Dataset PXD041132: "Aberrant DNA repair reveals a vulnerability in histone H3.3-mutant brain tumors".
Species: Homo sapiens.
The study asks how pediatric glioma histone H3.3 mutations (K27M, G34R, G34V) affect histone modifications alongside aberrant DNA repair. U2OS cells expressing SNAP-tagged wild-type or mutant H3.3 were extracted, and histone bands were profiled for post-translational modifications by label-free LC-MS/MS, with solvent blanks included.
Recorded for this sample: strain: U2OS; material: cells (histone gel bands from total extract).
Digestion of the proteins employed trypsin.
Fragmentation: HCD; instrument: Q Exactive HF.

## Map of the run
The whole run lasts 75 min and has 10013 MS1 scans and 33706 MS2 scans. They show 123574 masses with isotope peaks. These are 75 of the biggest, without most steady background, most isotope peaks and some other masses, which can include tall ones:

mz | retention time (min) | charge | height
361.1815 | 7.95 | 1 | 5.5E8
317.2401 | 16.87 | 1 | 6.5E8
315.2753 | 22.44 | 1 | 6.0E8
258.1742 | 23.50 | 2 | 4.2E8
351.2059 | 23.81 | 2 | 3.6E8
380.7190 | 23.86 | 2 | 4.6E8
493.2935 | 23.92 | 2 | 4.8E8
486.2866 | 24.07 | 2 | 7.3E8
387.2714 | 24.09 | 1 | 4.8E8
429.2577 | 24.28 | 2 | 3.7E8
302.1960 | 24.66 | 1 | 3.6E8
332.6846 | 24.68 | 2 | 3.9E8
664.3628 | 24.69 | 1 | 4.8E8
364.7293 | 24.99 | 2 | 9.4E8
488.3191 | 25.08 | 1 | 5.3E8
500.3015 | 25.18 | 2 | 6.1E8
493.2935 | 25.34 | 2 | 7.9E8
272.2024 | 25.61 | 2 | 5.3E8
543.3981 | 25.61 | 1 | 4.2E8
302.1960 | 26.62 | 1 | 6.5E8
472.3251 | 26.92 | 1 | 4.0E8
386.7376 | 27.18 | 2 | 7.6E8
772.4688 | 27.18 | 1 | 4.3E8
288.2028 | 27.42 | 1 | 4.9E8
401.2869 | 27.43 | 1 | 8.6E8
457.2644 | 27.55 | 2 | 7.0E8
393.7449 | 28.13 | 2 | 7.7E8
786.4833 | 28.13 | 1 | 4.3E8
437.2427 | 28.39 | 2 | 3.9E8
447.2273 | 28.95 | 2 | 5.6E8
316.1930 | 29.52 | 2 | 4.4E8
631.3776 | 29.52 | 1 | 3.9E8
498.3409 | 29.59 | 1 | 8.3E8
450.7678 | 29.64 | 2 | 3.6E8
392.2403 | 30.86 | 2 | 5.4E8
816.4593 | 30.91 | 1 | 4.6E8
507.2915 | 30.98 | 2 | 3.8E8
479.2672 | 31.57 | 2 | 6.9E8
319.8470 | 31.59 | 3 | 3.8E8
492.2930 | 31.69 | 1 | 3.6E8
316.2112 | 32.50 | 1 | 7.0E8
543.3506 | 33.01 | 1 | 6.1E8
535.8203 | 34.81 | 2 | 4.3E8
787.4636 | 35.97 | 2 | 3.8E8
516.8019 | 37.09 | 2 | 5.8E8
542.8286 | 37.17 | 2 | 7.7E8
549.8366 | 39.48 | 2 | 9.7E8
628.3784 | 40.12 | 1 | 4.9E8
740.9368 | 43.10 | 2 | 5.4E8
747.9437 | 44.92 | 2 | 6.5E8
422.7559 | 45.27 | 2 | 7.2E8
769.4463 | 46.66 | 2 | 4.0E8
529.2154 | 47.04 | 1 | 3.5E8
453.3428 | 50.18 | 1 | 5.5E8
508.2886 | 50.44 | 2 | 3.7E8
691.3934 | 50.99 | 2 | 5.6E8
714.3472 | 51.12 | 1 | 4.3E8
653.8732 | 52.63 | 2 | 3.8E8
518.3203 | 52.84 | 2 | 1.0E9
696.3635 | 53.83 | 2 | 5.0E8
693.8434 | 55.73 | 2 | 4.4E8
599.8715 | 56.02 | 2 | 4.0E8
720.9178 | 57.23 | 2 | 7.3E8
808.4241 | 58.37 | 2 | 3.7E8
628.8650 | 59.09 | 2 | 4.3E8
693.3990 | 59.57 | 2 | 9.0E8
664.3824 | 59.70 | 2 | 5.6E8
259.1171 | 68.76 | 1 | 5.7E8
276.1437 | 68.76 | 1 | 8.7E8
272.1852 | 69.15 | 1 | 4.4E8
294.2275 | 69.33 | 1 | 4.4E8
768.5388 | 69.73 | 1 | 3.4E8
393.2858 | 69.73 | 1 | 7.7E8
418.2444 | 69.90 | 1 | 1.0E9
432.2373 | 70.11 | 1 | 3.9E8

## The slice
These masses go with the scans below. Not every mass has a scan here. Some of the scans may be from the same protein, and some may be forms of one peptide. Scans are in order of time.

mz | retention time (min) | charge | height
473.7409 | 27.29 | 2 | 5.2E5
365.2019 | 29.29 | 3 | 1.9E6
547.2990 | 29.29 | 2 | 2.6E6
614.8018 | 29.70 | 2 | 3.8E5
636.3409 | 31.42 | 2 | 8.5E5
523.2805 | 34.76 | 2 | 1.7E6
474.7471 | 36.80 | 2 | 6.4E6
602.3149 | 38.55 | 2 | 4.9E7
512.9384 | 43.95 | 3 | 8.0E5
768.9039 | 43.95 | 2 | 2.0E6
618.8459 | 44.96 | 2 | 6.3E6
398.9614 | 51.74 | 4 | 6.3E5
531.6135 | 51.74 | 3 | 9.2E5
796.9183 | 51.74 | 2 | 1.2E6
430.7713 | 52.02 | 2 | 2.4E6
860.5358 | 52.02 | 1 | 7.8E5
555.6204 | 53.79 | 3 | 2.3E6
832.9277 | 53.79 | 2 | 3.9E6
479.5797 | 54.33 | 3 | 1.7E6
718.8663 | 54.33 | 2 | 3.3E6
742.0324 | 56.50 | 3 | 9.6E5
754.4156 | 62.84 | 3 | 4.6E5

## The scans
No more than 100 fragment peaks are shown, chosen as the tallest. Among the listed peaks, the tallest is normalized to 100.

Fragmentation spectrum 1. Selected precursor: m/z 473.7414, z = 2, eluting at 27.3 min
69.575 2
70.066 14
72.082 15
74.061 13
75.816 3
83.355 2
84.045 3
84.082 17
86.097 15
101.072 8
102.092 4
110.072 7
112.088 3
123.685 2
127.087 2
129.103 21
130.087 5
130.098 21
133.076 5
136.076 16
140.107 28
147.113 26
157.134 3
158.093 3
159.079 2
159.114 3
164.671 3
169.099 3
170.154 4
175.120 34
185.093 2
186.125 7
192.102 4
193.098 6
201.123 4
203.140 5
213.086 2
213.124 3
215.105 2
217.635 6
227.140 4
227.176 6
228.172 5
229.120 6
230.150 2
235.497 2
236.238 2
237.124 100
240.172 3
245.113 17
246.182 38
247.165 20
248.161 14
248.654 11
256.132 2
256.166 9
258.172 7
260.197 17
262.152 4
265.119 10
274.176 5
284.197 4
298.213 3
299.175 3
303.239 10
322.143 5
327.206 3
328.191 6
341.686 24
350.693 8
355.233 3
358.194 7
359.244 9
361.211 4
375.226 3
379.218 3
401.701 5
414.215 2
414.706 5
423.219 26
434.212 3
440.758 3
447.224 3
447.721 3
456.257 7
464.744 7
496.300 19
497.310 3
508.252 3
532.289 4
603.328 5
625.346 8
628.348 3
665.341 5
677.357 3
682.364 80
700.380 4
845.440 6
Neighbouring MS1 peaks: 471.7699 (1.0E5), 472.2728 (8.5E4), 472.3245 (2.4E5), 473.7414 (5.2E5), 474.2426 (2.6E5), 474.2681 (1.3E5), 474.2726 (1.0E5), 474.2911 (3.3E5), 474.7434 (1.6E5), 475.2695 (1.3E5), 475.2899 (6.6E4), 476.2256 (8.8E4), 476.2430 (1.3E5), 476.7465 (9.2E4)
Labelled peaks:
175.120: y1 +R
359.244: y2 +K[+56.0262]
496.300: y3 +H
625.346: y4 +E
682.364: y5 +G
341.686: y5^2
845.440: y6 +Y
423.219: y6^2
265.119: b2 +TY
322.143: b3 +G
158.093: y1-NH3
665.341: y5-NH3
414.215: y6-H2O^2
414.706: y6-NH3^2
74.061: a1
237.124: a2
464.744: precursor-H2O^2
508.252: internal GEHK[+56.0262]
84.045: imm(E-H2O)
110.072: imm(H)
112.088: imm(R-NH3)
136.076: imm(Y)
Proposed sequence: TYGEHK[+56.0262]R
Est. probability: 90%
Lower-ranked matches: none

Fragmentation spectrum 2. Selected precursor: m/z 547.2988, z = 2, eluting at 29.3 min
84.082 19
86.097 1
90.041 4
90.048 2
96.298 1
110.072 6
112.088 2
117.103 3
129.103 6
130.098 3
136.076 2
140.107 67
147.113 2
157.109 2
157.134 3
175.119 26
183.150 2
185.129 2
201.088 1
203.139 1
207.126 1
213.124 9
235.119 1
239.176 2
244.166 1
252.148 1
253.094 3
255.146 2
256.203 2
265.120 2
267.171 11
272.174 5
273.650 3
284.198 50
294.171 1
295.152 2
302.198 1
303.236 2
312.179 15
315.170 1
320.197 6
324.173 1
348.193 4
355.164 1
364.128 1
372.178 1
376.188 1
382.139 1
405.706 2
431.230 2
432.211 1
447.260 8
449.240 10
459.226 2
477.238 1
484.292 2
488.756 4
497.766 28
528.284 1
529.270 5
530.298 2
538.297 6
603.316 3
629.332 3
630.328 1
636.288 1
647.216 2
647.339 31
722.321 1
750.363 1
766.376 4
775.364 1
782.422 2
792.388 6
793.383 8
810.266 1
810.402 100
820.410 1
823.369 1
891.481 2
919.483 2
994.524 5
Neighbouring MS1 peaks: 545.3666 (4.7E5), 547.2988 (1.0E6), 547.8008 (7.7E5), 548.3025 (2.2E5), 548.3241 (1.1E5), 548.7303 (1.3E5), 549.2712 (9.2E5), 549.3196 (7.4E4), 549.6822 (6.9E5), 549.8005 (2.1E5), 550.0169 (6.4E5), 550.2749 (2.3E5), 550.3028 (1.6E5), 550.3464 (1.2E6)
Labelled peaks:
175.119: y1 +R
312.179: y2 +H
449.240: y3 +H
273.650: y4^2 +P
647.339: y5 +T
324.173: y5^2
810.402: y6 +Y
405.706: y6^2
994.524: y7 +K[+56.0262]
497.766: y7^2
284.198: b2 +VK[+56.0262]
447.260: b3 +Y
782.422: b6 +TPH
919.483: b7 +H
157.109: y1-H2O
295.152: y2-NH3
431.230: y3-H2O
432.211: y3-NH3
528.284: y4-H2O
529.270: y4-NH3
629.332: y5-H2O
315.170: y5-H2O^2
792.388: y6-H2O
793.383: y6-NH3
488.756: y7-H2O^2
267.171: b2-NH3
530.298: b4-H2O
256.203: a2
891.481: a7
538.297: precursor-H2O^2
207.126: internal PH-CO
235.119: internal PH
265.120: internal YT
320.197: internal K[+56.0262]Y-CO
348.193: internal K[+56.0262]Y
372.178: internal PHH
110.072: imm(H)
112.088: imm(R-NH3)
136.076: imm(Y)
Proposed sequence: VK[+56.0262]YTPHHR
Est. probability: 90%
Lower-ranked matches: none

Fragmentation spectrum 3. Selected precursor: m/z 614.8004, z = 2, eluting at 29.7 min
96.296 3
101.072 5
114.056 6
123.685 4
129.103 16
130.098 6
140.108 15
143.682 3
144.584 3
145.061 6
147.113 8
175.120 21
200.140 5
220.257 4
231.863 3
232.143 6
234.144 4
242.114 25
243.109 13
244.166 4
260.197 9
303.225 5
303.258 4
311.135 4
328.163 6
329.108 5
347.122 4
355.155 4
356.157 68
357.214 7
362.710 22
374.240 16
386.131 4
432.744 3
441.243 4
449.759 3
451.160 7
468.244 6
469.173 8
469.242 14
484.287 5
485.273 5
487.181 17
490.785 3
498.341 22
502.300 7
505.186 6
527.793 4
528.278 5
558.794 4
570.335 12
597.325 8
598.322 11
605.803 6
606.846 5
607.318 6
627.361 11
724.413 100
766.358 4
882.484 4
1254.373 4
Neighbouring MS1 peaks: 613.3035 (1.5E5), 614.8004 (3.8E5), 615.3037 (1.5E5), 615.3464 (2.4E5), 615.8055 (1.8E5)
Labelled peaks:
175.120: y1 +R
232.143: y2 +G
570.335: y5 +PGK[+56.0262]
627.361: y6 +G
724.413: y7 +P
362.710: y7^2
882.484: y9 +GT
145.061: b2 +SG
347.122: b4 +SD
505.186: b6 +GT
432.744: y9-H2O^2
329.108: b4-H2O
386.131: b5-H2O
487.181: b6-H2O
605.803: precursor-H2O^2
Proposed sequence: SGSDGTPGPGK[+56.0262]GR
Est. probability: 90%
Lower-ranked matches: none

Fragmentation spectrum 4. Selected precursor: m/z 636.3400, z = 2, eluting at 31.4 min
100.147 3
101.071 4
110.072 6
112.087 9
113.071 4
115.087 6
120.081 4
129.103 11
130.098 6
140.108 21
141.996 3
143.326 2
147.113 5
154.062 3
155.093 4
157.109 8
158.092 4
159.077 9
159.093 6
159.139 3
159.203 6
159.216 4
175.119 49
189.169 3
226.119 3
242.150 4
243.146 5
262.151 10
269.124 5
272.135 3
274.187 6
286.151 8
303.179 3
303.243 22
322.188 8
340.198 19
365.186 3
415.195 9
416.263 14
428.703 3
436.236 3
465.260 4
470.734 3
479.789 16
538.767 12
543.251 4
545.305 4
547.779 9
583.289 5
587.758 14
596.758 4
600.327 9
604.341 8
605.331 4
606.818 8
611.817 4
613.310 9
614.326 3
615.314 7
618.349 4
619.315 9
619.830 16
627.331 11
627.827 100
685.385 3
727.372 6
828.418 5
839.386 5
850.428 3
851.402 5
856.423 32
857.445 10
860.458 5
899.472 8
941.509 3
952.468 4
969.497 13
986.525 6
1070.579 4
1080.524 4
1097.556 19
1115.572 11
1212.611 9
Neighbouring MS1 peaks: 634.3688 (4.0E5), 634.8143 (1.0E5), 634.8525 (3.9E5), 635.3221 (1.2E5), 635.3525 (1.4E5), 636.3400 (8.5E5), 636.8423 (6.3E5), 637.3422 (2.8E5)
Labelled peaks:
175.119: y1 +R
303.179: y2 +Q
416.263: y3 +L
545.305: y4 +E
986.525: y7 +EQK[+56.0262]
1115.572: y8 +E
286.151: b2 +RE
415.195: b3 +E
543.251: b4 +Q
272.135: b4^2
727.372: b5 +K[+56.0262]
856.423: b6 +E
969.497: b7 +L
1097.556: b8 +Q
157.109: y1-H2O
158.092: y1-NH3
269.124: b2-NH3
839.386: b6-NH3
952.468: b7-NH3
1080.524: b8-NH3
828.418: a6
941.509: a7
627.331: precursor-H2O^2
627.827: precursor-NH3^2
242.150: internal LQ
101.071: imm(Q)
112.087: imm(R-NH3)
Proposed sequence: REEQK[+56.0262]ELQR
Est. probability: 90%
Lower-ranked matches: none

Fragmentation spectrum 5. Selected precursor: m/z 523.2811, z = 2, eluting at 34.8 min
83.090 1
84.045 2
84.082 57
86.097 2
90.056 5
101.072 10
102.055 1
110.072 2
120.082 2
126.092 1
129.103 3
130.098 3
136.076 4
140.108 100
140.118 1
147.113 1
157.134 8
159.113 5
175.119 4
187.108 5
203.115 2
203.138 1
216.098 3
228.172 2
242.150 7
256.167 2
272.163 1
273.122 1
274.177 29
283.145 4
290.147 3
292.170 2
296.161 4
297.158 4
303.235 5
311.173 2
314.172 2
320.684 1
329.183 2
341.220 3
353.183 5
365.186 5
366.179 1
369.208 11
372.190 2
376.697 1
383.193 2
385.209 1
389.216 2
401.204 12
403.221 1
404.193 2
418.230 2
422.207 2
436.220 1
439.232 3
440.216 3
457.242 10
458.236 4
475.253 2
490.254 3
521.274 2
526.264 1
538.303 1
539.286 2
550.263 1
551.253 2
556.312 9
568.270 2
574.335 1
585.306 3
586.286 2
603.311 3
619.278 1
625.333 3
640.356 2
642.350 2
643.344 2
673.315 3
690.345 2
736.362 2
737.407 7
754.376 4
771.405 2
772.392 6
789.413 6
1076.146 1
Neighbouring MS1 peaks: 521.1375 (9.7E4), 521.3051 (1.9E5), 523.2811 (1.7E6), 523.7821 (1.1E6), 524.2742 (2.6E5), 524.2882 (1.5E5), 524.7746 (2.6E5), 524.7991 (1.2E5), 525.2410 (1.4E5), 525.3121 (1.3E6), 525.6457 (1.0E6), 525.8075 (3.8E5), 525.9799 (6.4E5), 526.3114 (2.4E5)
Labelled peaks:
90.056: y1 +A
274.177: y2 +K[+56.0262]
403.221: y3 +E
490.254: y4 +S
187.108: b2 +VS
372.190: b4 +QG
556.312: b5 +K[+56.0262]
643.344: b6 +S
772.392: b7 +E
256.167: y2-H2O
385.209: y3-H2O
297.158: b3-H2O
538.303: b5-H2O
539.286: b5-NH3
625.333: b6-H2O
754.376: b7-H2O
159.113: a2
84.045: imm(E-H2O)
101.072: imm(Q)
102.055: imm(E)
Proposed sequence: VSQGK[+56.0262]SEK[+56.0262]A
Est. probability: 90%
Lower-ranked matches: none

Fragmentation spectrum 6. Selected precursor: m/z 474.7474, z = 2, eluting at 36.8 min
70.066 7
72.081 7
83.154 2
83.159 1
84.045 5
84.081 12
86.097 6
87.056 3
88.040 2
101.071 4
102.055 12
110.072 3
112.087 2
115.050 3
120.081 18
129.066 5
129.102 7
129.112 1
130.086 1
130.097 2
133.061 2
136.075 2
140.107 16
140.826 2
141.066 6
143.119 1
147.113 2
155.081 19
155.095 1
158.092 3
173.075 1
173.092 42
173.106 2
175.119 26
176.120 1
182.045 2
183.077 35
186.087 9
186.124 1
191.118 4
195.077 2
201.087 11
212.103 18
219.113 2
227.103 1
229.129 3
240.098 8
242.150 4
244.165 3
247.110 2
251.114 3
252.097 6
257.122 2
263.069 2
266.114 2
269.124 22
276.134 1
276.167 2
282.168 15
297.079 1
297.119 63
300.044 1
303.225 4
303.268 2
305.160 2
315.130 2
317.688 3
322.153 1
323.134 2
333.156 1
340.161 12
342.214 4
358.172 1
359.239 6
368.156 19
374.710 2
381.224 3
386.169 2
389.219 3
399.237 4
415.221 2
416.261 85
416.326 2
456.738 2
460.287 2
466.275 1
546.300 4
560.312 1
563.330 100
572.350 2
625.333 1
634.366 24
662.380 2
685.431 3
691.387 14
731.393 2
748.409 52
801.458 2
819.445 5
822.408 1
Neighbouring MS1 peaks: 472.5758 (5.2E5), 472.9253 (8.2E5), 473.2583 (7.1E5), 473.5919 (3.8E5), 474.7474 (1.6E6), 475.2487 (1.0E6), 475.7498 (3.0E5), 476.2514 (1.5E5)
Labelled peaks:
175.119: y1 +R
359.239: y2 +K[+56.0262]
416.261: y3 +G
563.330: y4 +F
282.168: y4^2
634.366: y5 +A
317.688: y5^2
691.387: y6 +G
748.409: y7 +G
374.710: y7^2
819.445: y8 +A
201.087: b2 +EA
315.130: b4 +GG
386.169: b5 +A
158.092: y1-NH3
342.214: y2-NH3
399.237: y3-NH3
546.300: y4-NH3
183.077: b2-H2O
240.098: b3-H2O
297.119: b4-H2O
368.156: b5-H2O
102.055: a1
173.092: a2
358.172: a5
87.056: internal GG-CO
101.071: internal AG-CO
115.050: internal GG
129.066: internal AG
186.087: internal AGG
191.118: internal AF-CO
219.113: internal AF
242.150: internal GK[+56.0262]
257.122: internal AGGA
276.134: internal GAF
333.156: internal GGAF
389.219: internal FGK[+56.0262]
84.045: imm(E-H2O)
112.087: imm(R-NH3)
120.081: imm(F)
129.112: imm(R)
176.120: y1+i
Proposed sequence: EAGGAFGK[+56.0262]R
Est. probability: 90%
Lower-ranked matches: none

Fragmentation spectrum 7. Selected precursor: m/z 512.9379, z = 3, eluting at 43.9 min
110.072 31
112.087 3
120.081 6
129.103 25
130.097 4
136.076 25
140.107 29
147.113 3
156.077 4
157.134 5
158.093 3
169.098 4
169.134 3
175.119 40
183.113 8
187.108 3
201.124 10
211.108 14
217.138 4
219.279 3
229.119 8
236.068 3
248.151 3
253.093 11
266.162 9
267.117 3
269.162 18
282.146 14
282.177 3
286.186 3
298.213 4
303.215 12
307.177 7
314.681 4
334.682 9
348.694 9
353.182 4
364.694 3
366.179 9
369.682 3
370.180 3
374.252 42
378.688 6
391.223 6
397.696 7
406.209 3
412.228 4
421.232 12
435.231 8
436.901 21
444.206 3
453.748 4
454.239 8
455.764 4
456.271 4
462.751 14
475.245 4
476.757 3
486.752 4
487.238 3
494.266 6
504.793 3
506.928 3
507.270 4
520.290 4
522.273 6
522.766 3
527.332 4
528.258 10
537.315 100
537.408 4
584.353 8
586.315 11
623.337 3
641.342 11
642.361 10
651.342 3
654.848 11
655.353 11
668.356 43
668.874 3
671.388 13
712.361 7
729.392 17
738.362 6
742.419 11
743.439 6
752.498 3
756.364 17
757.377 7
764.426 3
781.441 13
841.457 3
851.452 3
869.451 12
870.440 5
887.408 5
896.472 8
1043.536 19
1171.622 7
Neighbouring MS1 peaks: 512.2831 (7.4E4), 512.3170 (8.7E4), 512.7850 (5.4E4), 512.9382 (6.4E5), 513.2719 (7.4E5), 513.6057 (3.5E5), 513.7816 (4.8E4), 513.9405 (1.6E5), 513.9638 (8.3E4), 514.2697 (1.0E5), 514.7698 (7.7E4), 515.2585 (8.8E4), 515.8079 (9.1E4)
Labelled peaks:
175.119: y1 +R
303.215: y2 +K
374.252: y3 +A
537.315: y4 +Y
269.162: y4^2
668.356: y5 +M
334.682: y5^2
781.441: y6 +L
391.223: y6^2
896.472: y7 +D
1043.536: y8 +F
522.273: y8^2
1171.622: y9 +K
586.315: y9^2
654.848: y10^2 +H
436.901: y10^3
712.361: y11^2 +D
475.245: y11^3
229.119: b2 +LD
366.179: b3 +H
494.266: b4 +K
641.342: b5 +F
756.364: b6 +D
378.688: b6^2
869.451: b7 +L
435.231: b7^2
158.093: y1-NH3
286.186: y2-NH3
520.290: y4-NH3
211.108: b2-H2O
623.337: b5-H2O
738.362: b6-H2O
369.682: b6-H2O^2
370.180: b6-NH3^2
851.452: b7-H2O
201.124: a2
841.457: a7
506.928: precursor-H2O^3
507.270: precursor-NH3^3
253.093: internal DH
266.162: internal HK
528.258: internal DHKF
110.072: imm(H)
112.087: imm(R-NH3)
120.081: imm(F)
136.076: imm(Y)
655.353: y10^2+i
Proposed sequence: LDHKFDLMYAKR
Est. probability: 99%
Lower-ranked matches: none

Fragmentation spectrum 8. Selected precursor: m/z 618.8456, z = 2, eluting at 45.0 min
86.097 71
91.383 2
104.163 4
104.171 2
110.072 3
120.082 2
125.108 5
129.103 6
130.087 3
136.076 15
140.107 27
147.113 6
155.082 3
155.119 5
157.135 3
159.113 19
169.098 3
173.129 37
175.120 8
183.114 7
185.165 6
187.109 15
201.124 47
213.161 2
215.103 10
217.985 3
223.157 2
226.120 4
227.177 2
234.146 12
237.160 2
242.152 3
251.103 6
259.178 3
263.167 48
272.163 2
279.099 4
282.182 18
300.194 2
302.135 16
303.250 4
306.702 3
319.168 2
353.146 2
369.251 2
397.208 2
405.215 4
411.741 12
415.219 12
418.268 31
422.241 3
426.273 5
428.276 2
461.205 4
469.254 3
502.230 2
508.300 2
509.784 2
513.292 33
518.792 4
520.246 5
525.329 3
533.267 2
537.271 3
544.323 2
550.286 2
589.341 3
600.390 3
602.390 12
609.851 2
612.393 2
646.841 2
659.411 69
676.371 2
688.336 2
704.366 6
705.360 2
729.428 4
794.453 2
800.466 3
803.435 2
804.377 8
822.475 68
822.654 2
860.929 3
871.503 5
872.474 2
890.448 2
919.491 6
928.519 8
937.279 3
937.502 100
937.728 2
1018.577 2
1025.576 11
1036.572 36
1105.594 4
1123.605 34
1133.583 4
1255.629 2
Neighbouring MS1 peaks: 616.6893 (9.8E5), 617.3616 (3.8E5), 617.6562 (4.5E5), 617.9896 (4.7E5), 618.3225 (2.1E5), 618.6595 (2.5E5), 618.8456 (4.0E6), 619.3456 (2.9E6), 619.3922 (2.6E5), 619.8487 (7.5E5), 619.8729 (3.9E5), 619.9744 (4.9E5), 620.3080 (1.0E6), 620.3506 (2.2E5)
Labelled peaks:
147.113: y1 +K
234.146: y2 +S
418.268: y3 +K[+56.0262]
602.390: y4 +K[+56.0262]
659.411: y5 +G
822.475: y6 +Y
411.741: y6^2
937.502: y7 +D
469.254: y7^2
1036.572: y8 +V
518.792: y8^2
1123.605: y9 +S
201.124: b2 +LS
300.194: b3 +V
415.219: b4 +D
129.103: y1-H2O
130.087: y1-NH3
919.491: y7-H2O
509.784: y8-H2O^2
1105.594: y9-H2O
183.114: b2-H2O
282.182: b3-H2O
397.208: b4-H2O
173.129: a2
159.113: internal SV-CO
169.098: internal SV-H2O
187.109: internal SV
215.103: internal VD
242.152: internal GK[+56.0262]
251.103: internal DY-CO
272.163: internal K[+56.0262]S
279.099: internal DY
302.135: internal SVD
369.251: internal K[+56.0262]K[+56.0262]
405.215: internal YGK[+56.0262]
426.273: internal GK[+56.0262]K[+56.0262]
520.246: internal DYGK[+56.0262]
589.341: internal YGK[+56.0262]K[+56.0262]
86.097: imm(L/I)
136.076: imm(Y)
Proposed sequence: LSVDYGK[+56.0262]K[+56.0262]SK
Est. probability: 90%
Lower-ranked matches: none

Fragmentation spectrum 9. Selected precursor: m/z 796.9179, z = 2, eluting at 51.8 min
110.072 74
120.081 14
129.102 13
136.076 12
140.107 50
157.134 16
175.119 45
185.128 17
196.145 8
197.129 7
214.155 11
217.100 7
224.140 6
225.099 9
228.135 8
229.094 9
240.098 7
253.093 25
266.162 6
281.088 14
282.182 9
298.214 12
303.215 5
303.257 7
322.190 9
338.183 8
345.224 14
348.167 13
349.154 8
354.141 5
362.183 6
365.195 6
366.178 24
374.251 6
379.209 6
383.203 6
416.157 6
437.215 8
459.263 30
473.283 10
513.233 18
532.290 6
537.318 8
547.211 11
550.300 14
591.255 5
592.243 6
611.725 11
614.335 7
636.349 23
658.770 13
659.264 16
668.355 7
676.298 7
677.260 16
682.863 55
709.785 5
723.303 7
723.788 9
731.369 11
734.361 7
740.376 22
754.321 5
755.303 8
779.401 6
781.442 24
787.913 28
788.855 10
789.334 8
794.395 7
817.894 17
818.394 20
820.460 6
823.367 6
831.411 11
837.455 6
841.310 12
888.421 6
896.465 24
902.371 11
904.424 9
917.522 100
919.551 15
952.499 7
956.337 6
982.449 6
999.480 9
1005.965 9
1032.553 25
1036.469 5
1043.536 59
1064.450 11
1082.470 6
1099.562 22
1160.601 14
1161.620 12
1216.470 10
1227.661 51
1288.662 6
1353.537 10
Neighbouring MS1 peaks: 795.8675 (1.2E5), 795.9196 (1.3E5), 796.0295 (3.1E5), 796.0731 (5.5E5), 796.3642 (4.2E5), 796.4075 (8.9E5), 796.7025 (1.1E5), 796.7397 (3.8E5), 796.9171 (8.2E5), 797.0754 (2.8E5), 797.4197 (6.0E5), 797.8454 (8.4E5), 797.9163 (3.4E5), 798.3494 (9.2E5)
Against scan 7, the neutral mass is about 56.03 Da heavier. The peaks in common include scan 7's y1, y2, y3, y4, y5, y6, y7 and y8. Moved by the same mass, divided by the ion's charge: scan 7's b4 to 550.300, y9 to 1227.661, y9^2 to 614.335, y10^2 to 682.863, y11^2 to 740.376.
Labelled peaks:
175.119: y1 +R
303.215: y2 +K
374.251: y3 +A
537.318: y4 +Y
668.355: y5 +M
781.442: y6 +L
896.465: y7 +D
1043.536: y8 +F
1227.661: y9 +K[+56.0262]
614.335: y9^2
682.863: y10^2 +H
740.376: y11^2 +D
366.178: b3 +LDH
550.300: b4 +K[+56.0262]
731.369: y11-H2O^2
348.167: b3-H2O
532.290: b4-H2O
338.183: a3
787.913: precursor-H2O^2
437.215: internal DHK[+56.0262]
110.072: imm(H)
120.081: imm(F)
136.076: imm(Y)
Proposed sequence: LDHK[+56.0262]FDLMYAKR
Est. probability: 90%
Lower-ranked matches: none

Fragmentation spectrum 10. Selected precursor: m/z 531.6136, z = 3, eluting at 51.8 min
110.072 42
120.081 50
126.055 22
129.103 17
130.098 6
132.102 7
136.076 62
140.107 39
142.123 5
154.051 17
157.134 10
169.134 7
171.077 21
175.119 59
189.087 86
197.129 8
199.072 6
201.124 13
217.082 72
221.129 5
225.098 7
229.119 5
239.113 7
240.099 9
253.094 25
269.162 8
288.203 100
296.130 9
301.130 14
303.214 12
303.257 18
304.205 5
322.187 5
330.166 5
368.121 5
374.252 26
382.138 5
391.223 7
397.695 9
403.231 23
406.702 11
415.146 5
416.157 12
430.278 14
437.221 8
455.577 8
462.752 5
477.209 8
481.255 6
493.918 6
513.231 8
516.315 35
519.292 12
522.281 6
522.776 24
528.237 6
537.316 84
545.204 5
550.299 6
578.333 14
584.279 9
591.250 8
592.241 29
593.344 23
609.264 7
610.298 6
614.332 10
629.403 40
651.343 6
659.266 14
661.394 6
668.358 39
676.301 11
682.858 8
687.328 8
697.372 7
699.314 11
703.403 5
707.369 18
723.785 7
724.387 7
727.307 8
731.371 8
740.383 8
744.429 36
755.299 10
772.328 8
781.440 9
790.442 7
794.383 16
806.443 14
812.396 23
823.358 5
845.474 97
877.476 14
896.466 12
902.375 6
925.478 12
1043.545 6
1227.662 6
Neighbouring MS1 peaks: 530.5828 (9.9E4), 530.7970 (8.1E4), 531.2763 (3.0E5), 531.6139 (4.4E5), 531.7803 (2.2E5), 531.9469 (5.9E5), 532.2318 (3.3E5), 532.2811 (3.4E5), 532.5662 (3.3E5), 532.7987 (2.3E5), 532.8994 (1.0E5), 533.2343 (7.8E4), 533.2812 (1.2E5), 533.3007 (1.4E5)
Same neutral mass as scan 9, in a different charge state and at about the same time. The peaks in common include scan 9's y5, y6, y7, y8, y9, y9^2, y10^2 and y11^2.
Labelled peaks:
175.119: y1 +R
303.214: y2 +K
374.252: y3 +A
537.316: y4 +Y
269.162: y4^2
668.358: y5 +M
781.440: y6 +L
391.223: y6^2
896.466: y7 +D
1043.545: y8 +F
522.281: y8^2
1227.662: y9 +K[+56.0262]
614.332: y9^2
682.858: y10^2 +H
455.577: y10^3
740.383: y11^2 +D
493.918: y11^3
229.119: b2 +LD
550.299: b4 +HK[+56.0262]
697.372: b5 +F
812.396: b6 +D
406.702: b6^2
925.478: b7 +L
610.298: b9^2 +MY
731.371: y11-H2O^2
794.383: b6-H2O
397.695: b6-H2O^2
201.124: a2
110.072: imm(H)
120.081: imm(F)
136.076: imm(Y)
Proposed sequence: LDHK[+56.0262]FDLMYAKR
Est. probability: 90%
Lower-ranked matches: none

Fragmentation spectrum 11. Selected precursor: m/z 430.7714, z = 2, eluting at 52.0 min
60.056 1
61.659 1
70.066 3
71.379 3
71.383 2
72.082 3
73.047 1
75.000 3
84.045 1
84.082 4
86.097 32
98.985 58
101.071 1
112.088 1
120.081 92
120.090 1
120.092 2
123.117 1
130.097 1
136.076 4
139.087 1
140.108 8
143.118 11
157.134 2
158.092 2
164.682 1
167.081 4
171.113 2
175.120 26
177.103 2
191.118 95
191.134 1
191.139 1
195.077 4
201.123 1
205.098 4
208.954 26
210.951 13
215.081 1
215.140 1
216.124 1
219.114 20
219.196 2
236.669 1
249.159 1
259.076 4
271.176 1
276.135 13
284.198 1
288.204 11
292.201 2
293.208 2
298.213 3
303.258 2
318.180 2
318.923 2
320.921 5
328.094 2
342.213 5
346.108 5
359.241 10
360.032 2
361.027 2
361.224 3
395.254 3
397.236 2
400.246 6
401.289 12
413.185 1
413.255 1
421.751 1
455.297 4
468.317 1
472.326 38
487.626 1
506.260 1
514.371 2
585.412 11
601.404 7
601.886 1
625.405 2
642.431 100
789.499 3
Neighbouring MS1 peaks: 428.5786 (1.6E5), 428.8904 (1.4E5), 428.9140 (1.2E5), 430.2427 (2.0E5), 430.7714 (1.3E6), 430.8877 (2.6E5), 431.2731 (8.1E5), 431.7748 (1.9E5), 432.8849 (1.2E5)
Labelled peaks:
175.120: y1 +R
359.241: y2 +K[+56.0262]
472.326: y3 +L
585.412: y4 +I
293.208: y4^2
642.431: y5 +G
789.499: y6 +F
395.254: y6^2
219.114: b2 +AF
276.135: b3 +G
158.092: y1-NH3
342.213: y2-NH3
455.297: y3-NH3
625.405: y5-NH3
191.118: a2
143.118: internal GI-CO
171.113: internal GI
177.103: internal FG-CO
205.098: internal FG
284.198: internal GIL
298.213: internal LK[+56.0262]
318.180: internal FGI
468.317: internal GILK[+56.0262]
86.097: imm(L/I)
112.088: imm(R-NH3)
120.081: imm(F)
Proposed sequence: AFGILK[+56.0262]R
Est. probability: 90%
Lower-ranked matches: none

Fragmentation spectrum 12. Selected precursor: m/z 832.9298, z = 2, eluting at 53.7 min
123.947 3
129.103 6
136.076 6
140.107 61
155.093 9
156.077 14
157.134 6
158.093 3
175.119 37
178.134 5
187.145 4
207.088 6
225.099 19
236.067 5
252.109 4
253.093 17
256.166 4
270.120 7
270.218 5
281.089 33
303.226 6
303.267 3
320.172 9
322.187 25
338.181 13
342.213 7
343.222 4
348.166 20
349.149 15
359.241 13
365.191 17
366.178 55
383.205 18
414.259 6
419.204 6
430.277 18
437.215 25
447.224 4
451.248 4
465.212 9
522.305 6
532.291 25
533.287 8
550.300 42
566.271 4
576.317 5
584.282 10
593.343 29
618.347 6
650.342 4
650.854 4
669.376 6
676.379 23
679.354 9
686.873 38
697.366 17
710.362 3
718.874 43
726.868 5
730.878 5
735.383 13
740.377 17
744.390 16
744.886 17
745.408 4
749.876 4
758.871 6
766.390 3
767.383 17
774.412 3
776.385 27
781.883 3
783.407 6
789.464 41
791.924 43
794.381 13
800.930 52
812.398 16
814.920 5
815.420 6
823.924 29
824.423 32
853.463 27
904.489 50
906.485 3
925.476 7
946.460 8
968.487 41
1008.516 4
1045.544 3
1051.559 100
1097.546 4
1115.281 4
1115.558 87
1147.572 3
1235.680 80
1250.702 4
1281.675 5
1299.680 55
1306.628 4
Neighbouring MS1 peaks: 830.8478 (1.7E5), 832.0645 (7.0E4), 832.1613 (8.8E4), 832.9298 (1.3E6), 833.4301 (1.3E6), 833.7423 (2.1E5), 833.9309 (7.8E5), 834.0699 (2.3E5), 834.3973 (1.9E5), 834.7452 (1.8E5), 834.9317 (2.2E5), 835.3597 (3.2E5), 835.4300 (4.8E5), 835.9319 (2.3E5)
Against scan 9, this peptide measures about 72.02 Da heavier. Shared peaks include scan 9's b3, b4 and y1. Moved by the same mass: scan 9's y5 to 740.377, y6 to 853.463, y7 to 968.487, y8 to 1115.558, y9 to 1299.680.
Labelled peaks:
175.119: y1 +R
359.241: y2 +K[+56.0262]
430.277: y3 +A
593.343: y4 +Y
740.377: y5 +M[+15.9949]
853.463: y6 +L
968.487: y7 +D
1115.558: y8 +F
1299.680: y9 +K[+56.0262]
650.342: y9^2
718.874: y10^2 +H
776.385: y11^2 +D
366.178: b3 +LDH
550.300: b4 +K[+56.0262]
697.366: b5 +F
812.398: b6 +D
925.476: b7 +L
1306.628: b10 +M[+15.9949]YA
158.093: y1-NH3
342.213: y2-NH3
576.317: y4-NH3
676.379: y5-CH4SO
789.464: y6-CH4SO
904.489: y7-CH4SO
1051.559: y8-CH4SO
1097.546: y8-H2O
1235.680: y9-CH4SO
1281.675: y9-H2O
618.347: y9-CH4SO^2
686.873: y10-CH4SO^2
710.362: y10-NH3^2
744.390: y11-CH4SO^2
767.383: y11-H2O^2
348.166: b3-H2O
532.291: b4-H2O
679.354: b5-H2O
794.381: b6-H2O
1008.516: b8-CH4SO
338.181: a3
522.305: a4
669.376: a5
800.930: precursor-CH4SO^2
823.924: precursor-H2O^2
824.423: precursor-NH3^2
225.099: internal DH-CO
253.093: internal DH
256.166: internal AK[+56.0262]
322.187: internal HK[+56.0262]
437.215: internal DHK[+56.0262]
447.224: internal K[+56.0262]FD
584.282: internal DHK[+56.0262]F
136.076: imm(Y)
744.886: y11-CH4SO^2+i
Proposed sequence: LDHK[+56.0262]FDLM[+15.9949]YAK[+56.0262]R
Est. probability: 90%
Lower-ranked matches: none

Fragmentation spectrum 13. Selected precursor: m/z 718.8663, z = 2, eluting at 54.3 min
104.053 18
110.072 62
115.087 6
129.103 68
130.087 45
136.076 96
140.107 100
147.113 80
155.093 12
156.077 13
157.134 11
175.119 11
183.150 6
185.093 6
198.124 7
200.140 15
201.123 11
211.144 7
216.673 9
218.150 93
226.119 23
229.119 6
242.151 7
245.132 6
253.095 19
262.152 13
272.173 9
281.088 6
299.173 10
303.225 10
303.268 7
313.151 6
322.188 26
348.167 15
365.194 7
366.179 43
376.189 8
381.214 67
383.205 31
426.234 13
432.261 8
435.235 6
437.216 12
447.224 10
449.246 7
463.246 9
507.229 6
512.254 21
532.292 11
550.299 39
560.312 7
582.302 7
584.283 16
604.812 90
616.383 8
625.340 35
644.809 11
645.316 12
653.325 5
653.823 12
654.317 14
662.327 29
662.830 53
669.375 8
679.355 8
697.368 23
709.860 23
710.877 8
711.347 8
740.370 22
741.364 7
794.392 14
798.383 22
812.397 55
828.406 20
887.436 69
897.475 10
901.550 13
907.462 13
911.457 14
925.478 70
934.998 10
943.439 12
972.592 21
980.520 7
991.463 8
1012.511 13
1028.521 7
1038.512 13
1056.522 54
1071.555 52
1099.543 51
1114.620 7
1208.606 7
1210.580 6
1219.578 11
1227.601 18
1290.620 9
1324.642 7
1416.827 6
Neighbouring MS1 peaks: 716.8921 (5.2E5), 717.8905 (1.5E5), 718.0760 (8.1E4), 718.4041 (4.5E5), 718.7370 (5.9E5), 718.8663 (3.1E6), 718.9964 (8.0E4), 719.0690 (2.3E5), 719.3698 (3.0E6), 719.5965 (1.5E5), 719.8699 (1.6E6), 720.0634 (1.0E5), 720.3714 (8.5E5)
Relative to scan 10, this peptide measures about 156.10 Da lighter. The peaks in common include scan 10's b2, b4, b5, b6 and b7. Moved by the same mass: scan 10's y2 to 147.113 (y1 here), y3 to 218.150 (y2 here), y4 to 381.214 (y3 here), y5 to 512.254 (y4 here), y6 to 625.340 (y5 here).
Labelled peaks:
147.113: y1 +K
218.150: y2 +A
381.214: y3 +Y
512.254: y4 +M
625.340: y5 +L
740.370: y6 +D
887.436: y7 +F
1071.555: y8 +K[+56.0262]
1208.606: y9 +H
604.812: y9^2
662.327: y10^2 +D
229.119: b2 +LD
366.179: b3 +H
550.299: b4 +K[+56.0262]
697.368: b5 +F
812.397: b6 +D
925.478: b7 +L
463.246: b7^2
1056.522: b8 +M
1219.578: b9 +Y
1290.620: b10 +A
129.103: y1-H2O
130.087: y1-NH3
200.140: y2-H2O
653.325: y10-H2O^2
348.167: b3-H2O
532.292: b4-H2O
679.355: b5-H2O
794.392: b6-H2O
907.462: b7-H2O
1038.512: b8-H2O
201.123: a2
669.375: a5
1028.521: a8
709.860: precursor-H2O^2
245.132: internal LM
253.095: internal DH
322.188: internal HK[+56.0262]
376.189: internal FDL
437.216: internal DHK[+56.0262]
447.224: internal K[+56.0262]FD
507.229: internal FDLM
560.312: internal K[+56.0262]FDL
584.283: internal DHK[+56.0262]F
104.053: imm(M)
110.072: imm(H)
136.076: imm(Y)
Proposed sequence: LDHK[+56.0262]FDLMYAK
Est. probability: 90%
Lower-ranked matches: none

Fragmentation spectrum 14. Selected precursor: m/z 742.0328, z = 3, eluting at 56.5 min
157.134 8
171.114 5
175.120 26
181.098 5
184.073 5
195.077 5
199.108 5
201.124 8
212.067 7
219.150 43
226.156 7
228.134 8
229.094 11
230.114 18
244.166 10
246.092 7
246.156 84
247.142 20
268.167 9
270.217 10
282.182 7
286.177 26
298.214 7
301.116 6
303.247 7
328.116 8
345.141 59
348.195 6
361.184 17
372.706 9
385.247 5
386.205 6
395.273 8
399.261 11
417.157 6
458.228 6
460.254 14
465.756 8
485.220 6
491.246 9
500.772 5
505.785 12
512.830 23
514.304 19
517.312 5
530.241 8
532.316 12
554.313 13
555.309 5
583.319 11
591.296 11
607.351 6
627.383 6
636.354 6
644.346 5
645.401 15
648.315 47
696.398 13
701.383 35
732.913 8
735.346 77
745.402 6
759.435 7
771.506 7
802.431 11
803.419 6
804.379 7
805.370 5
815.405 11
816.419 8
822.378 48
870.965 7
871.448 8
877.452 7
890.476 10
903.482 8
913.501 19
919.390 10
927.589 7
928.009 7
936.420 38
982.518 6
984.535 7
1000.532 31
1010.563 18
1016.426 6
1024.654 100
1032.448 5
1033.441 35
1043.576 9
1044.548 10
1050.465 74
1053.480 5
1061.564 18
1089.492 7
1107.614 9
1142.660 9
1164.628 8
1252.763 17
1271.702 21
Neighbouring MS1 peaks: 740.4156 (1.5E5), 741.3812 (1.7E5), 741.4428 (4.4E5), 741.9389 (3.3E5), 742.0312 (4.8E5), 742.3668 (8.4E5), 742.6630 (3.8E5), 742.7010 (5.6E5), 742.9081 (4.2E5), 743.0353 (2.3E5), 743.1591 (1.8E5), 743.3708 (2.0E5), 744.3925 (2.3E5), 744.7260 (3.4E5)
Labelled peaks:
175.120: y1 +R
246.156: y2 +A
361.184: y3 +D
181.098: y3^2
460.254: y4 +V
591.296: y5 +M
648.315: y6 +G
735.346: y7 +S
822.378: y8 +S
936.420: y9 +N
1050.465: y10 +N
247.142: b2 +FV
348.195: b3 +T
532.316: b4 +K[+56.0262]
645.401: b5 +I
759.435: b6 +N
890.476: b7 +M
1061.564: b9 +NG
804.379: y8-H2O
919.390: y9-NH3
1032.448: y10-H2O
1033.441: y10-NH3
514.304: b4-H2O
627.383: b5-H2O
219.150: a2
171.114: internal GI
201.124: internal VT
228.134: internal IN
229.094: internal NN
246.092: internal NM
268.167: internal TK[+56.0262]-H2O
270.217: internal K[+56.0262]I-CO
286.177: internal TK[+56.0262]
298.214: internal K[+56.0262]I
385.247: internal VTK[+56.0262]
399.261: internal TK[+56.0262]I
417.157: internal NMNG
Proposed sequence: FVTK[+56.0262]INMNGINNSSGMVDAR
Est. probability: 90%
Lower-ranked matches: none

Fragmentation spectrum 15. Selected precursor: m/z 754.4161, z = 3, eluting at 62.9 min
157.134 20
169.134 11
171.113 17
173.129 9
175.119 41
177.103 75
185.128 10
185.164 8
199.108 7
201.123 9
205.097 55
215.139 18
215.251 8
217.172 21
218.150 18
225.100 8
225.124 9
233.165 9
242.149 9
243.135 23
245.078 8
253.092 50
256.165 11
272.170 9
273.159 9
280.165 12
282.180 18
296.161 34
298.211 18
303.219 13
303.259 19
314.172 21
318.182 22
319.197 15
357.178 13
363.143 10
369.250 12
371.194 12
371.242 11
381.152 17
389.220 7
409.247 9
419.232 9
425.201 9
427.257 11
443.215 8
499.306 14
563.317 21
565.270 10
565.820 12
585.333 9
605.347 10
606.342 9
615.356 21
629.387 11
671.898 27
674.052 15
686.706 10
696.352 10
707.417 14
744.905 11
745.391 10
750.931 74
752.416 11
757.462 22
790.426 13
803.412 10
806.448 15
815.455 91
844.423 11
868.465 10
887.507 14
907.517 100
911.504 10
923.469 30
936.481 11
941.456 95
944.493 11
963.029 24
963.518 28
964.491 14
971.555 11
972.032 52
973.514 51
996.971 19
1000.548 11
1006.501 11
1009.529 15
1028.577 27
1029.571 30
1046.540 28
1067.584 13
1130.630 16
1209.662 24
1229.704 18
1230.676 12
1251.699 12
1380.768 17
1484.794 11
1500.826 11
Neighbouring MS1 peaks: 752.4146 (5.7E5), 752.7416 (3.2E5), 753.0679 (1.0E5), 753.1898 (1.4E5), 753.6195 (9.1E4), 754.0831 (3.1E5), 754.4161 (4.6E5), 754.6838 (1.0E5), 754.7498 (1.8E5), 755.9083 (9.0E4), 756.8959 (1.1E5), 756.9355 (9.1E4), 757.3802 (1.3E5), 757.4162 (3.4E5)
Labelled peaks:
218.150: y2 +AK
319.197: y3 +T
563.317: y5 +PF
887.507: y8 +PLN
565.820: y10^2 +SR
1229.704: y11 +V
615.356: y11^2
671.898: y12^2 +I
707.417: y13^2 +A
750.931: y14^2 +S
815.455: y15^2 +E
907.517: y16^2 +K[+56.0262]
972.032: y17^2 +E
1028.577: y18^2 +L
205.097: b2 +GF
318.182: b3 +L
201.123: y2-NH3
225.124: y4-NH3^2
273.159: y5-H2O^2
606.342: y11-H2O^2
806.448: y15-H2O^2
963.518: y17-NH3^2
177.103: a2
1130.630: precursor^2
409.247: internal LEK[+56.0262]-H2O
425.201: internal EK[+56.0262]E-H2O
427.257: internal LEK[+56.0262]
443.215: internal EK[+56.0262]E
Proposed sequence: GFLEK[+56.0262]ESAIVSRPLNPFTAK via the M+1 peak
Est. probability: 90%
Lower-ranked matches: none

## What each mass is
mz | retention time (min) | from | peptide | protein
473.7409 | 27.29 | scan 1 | TYGEHK[+56.0262]R | NANS
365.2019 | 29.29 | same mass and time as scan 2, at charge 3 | VK[+56.0262]YTPHHR | QARS1
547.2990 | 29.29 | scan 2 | VK[+56.0262]YTPHHR | QARS1
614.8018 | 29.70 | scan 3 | SGSDGTPGPGK[+56.0262]GR | AJUBA
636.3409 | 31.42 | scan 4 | REEQK[+56.0262]ELQR | NOSIP
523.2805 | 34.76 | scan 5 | VSQGK[+56.0262]SEK[+56.0262]A | TST
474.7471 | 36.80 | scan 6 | EAGGAFGK[+56.0262]R | ATP5IF1
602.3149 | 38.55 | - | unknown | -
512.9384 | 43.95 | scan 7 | LDHKFDLMYAKR | TUBA1A (or a close relative)
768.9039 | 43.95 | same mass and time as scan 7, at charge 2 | LDHKFDLMYAKR | TUBA1A (or a close relative)
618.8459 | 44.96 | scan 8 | LSVDYGK[+56.0262]K[+56.0262]SK | TUBA1A (or a close relative)
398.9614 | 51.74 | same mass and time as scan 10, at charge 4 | LDHK[+56.0262]FDLMYAKR | TUBA1A (or a close relative)
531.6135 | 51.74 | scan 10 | LDHK[+56.0262]FDLMYAKR | TUBA1A (or a close relative)
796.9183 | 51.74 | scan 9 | LDHK[+56.0262]FDLMYAKR | TUBA1A (or a close relative)
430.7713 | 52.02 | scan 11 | AFGILK[+56.0262]R | FH
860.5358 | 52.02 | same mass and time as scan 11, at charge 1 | AFGILK[+56.0262]R | FH
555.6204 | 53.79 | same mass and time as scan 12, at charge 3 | LDHK[+56.0262]FDLM[+15.9949]YAK[+56.0262]R | TUBA1A (or a close relative)
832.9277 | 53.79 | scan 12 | LDHK[+56.0262]FDLM[+15.9949]YAK[+56.0262]R | TUBA1A (or a close relative)
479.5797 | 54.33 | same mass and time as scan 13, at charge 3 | LDHK[+56.0262]FDLMYAK | TUBA1A (or a close relative)
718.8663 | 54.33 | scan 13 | LDHK[+56.0262]FDLMYAK | TUBA1A (or a close relative)
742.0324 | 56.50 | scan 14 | FVTK[+56.0262]INMNGINNSSGMVDAR | UBE2V2
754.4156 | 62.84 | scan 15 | GFLEK[+56.0262]ESAIVSRPLNPFTAK via the M+1 peak | NOSIP

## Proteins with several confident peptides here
- Scans 4 and 15: 2 peptides of Nitric oxide synthase-interacting protein (NOSIP, Q9Y314). These scans cover residues 96-104 and 113-132 of its 301 residues.
- Scans 7, 8, 9, 10, 12 and 13: 3 peptides of Tubulin alpha-1A chain (TUBA1A, Q71U36). These scans cover residues 157-166 and 391-402 of its 451 residues. Each could also come from a close relative.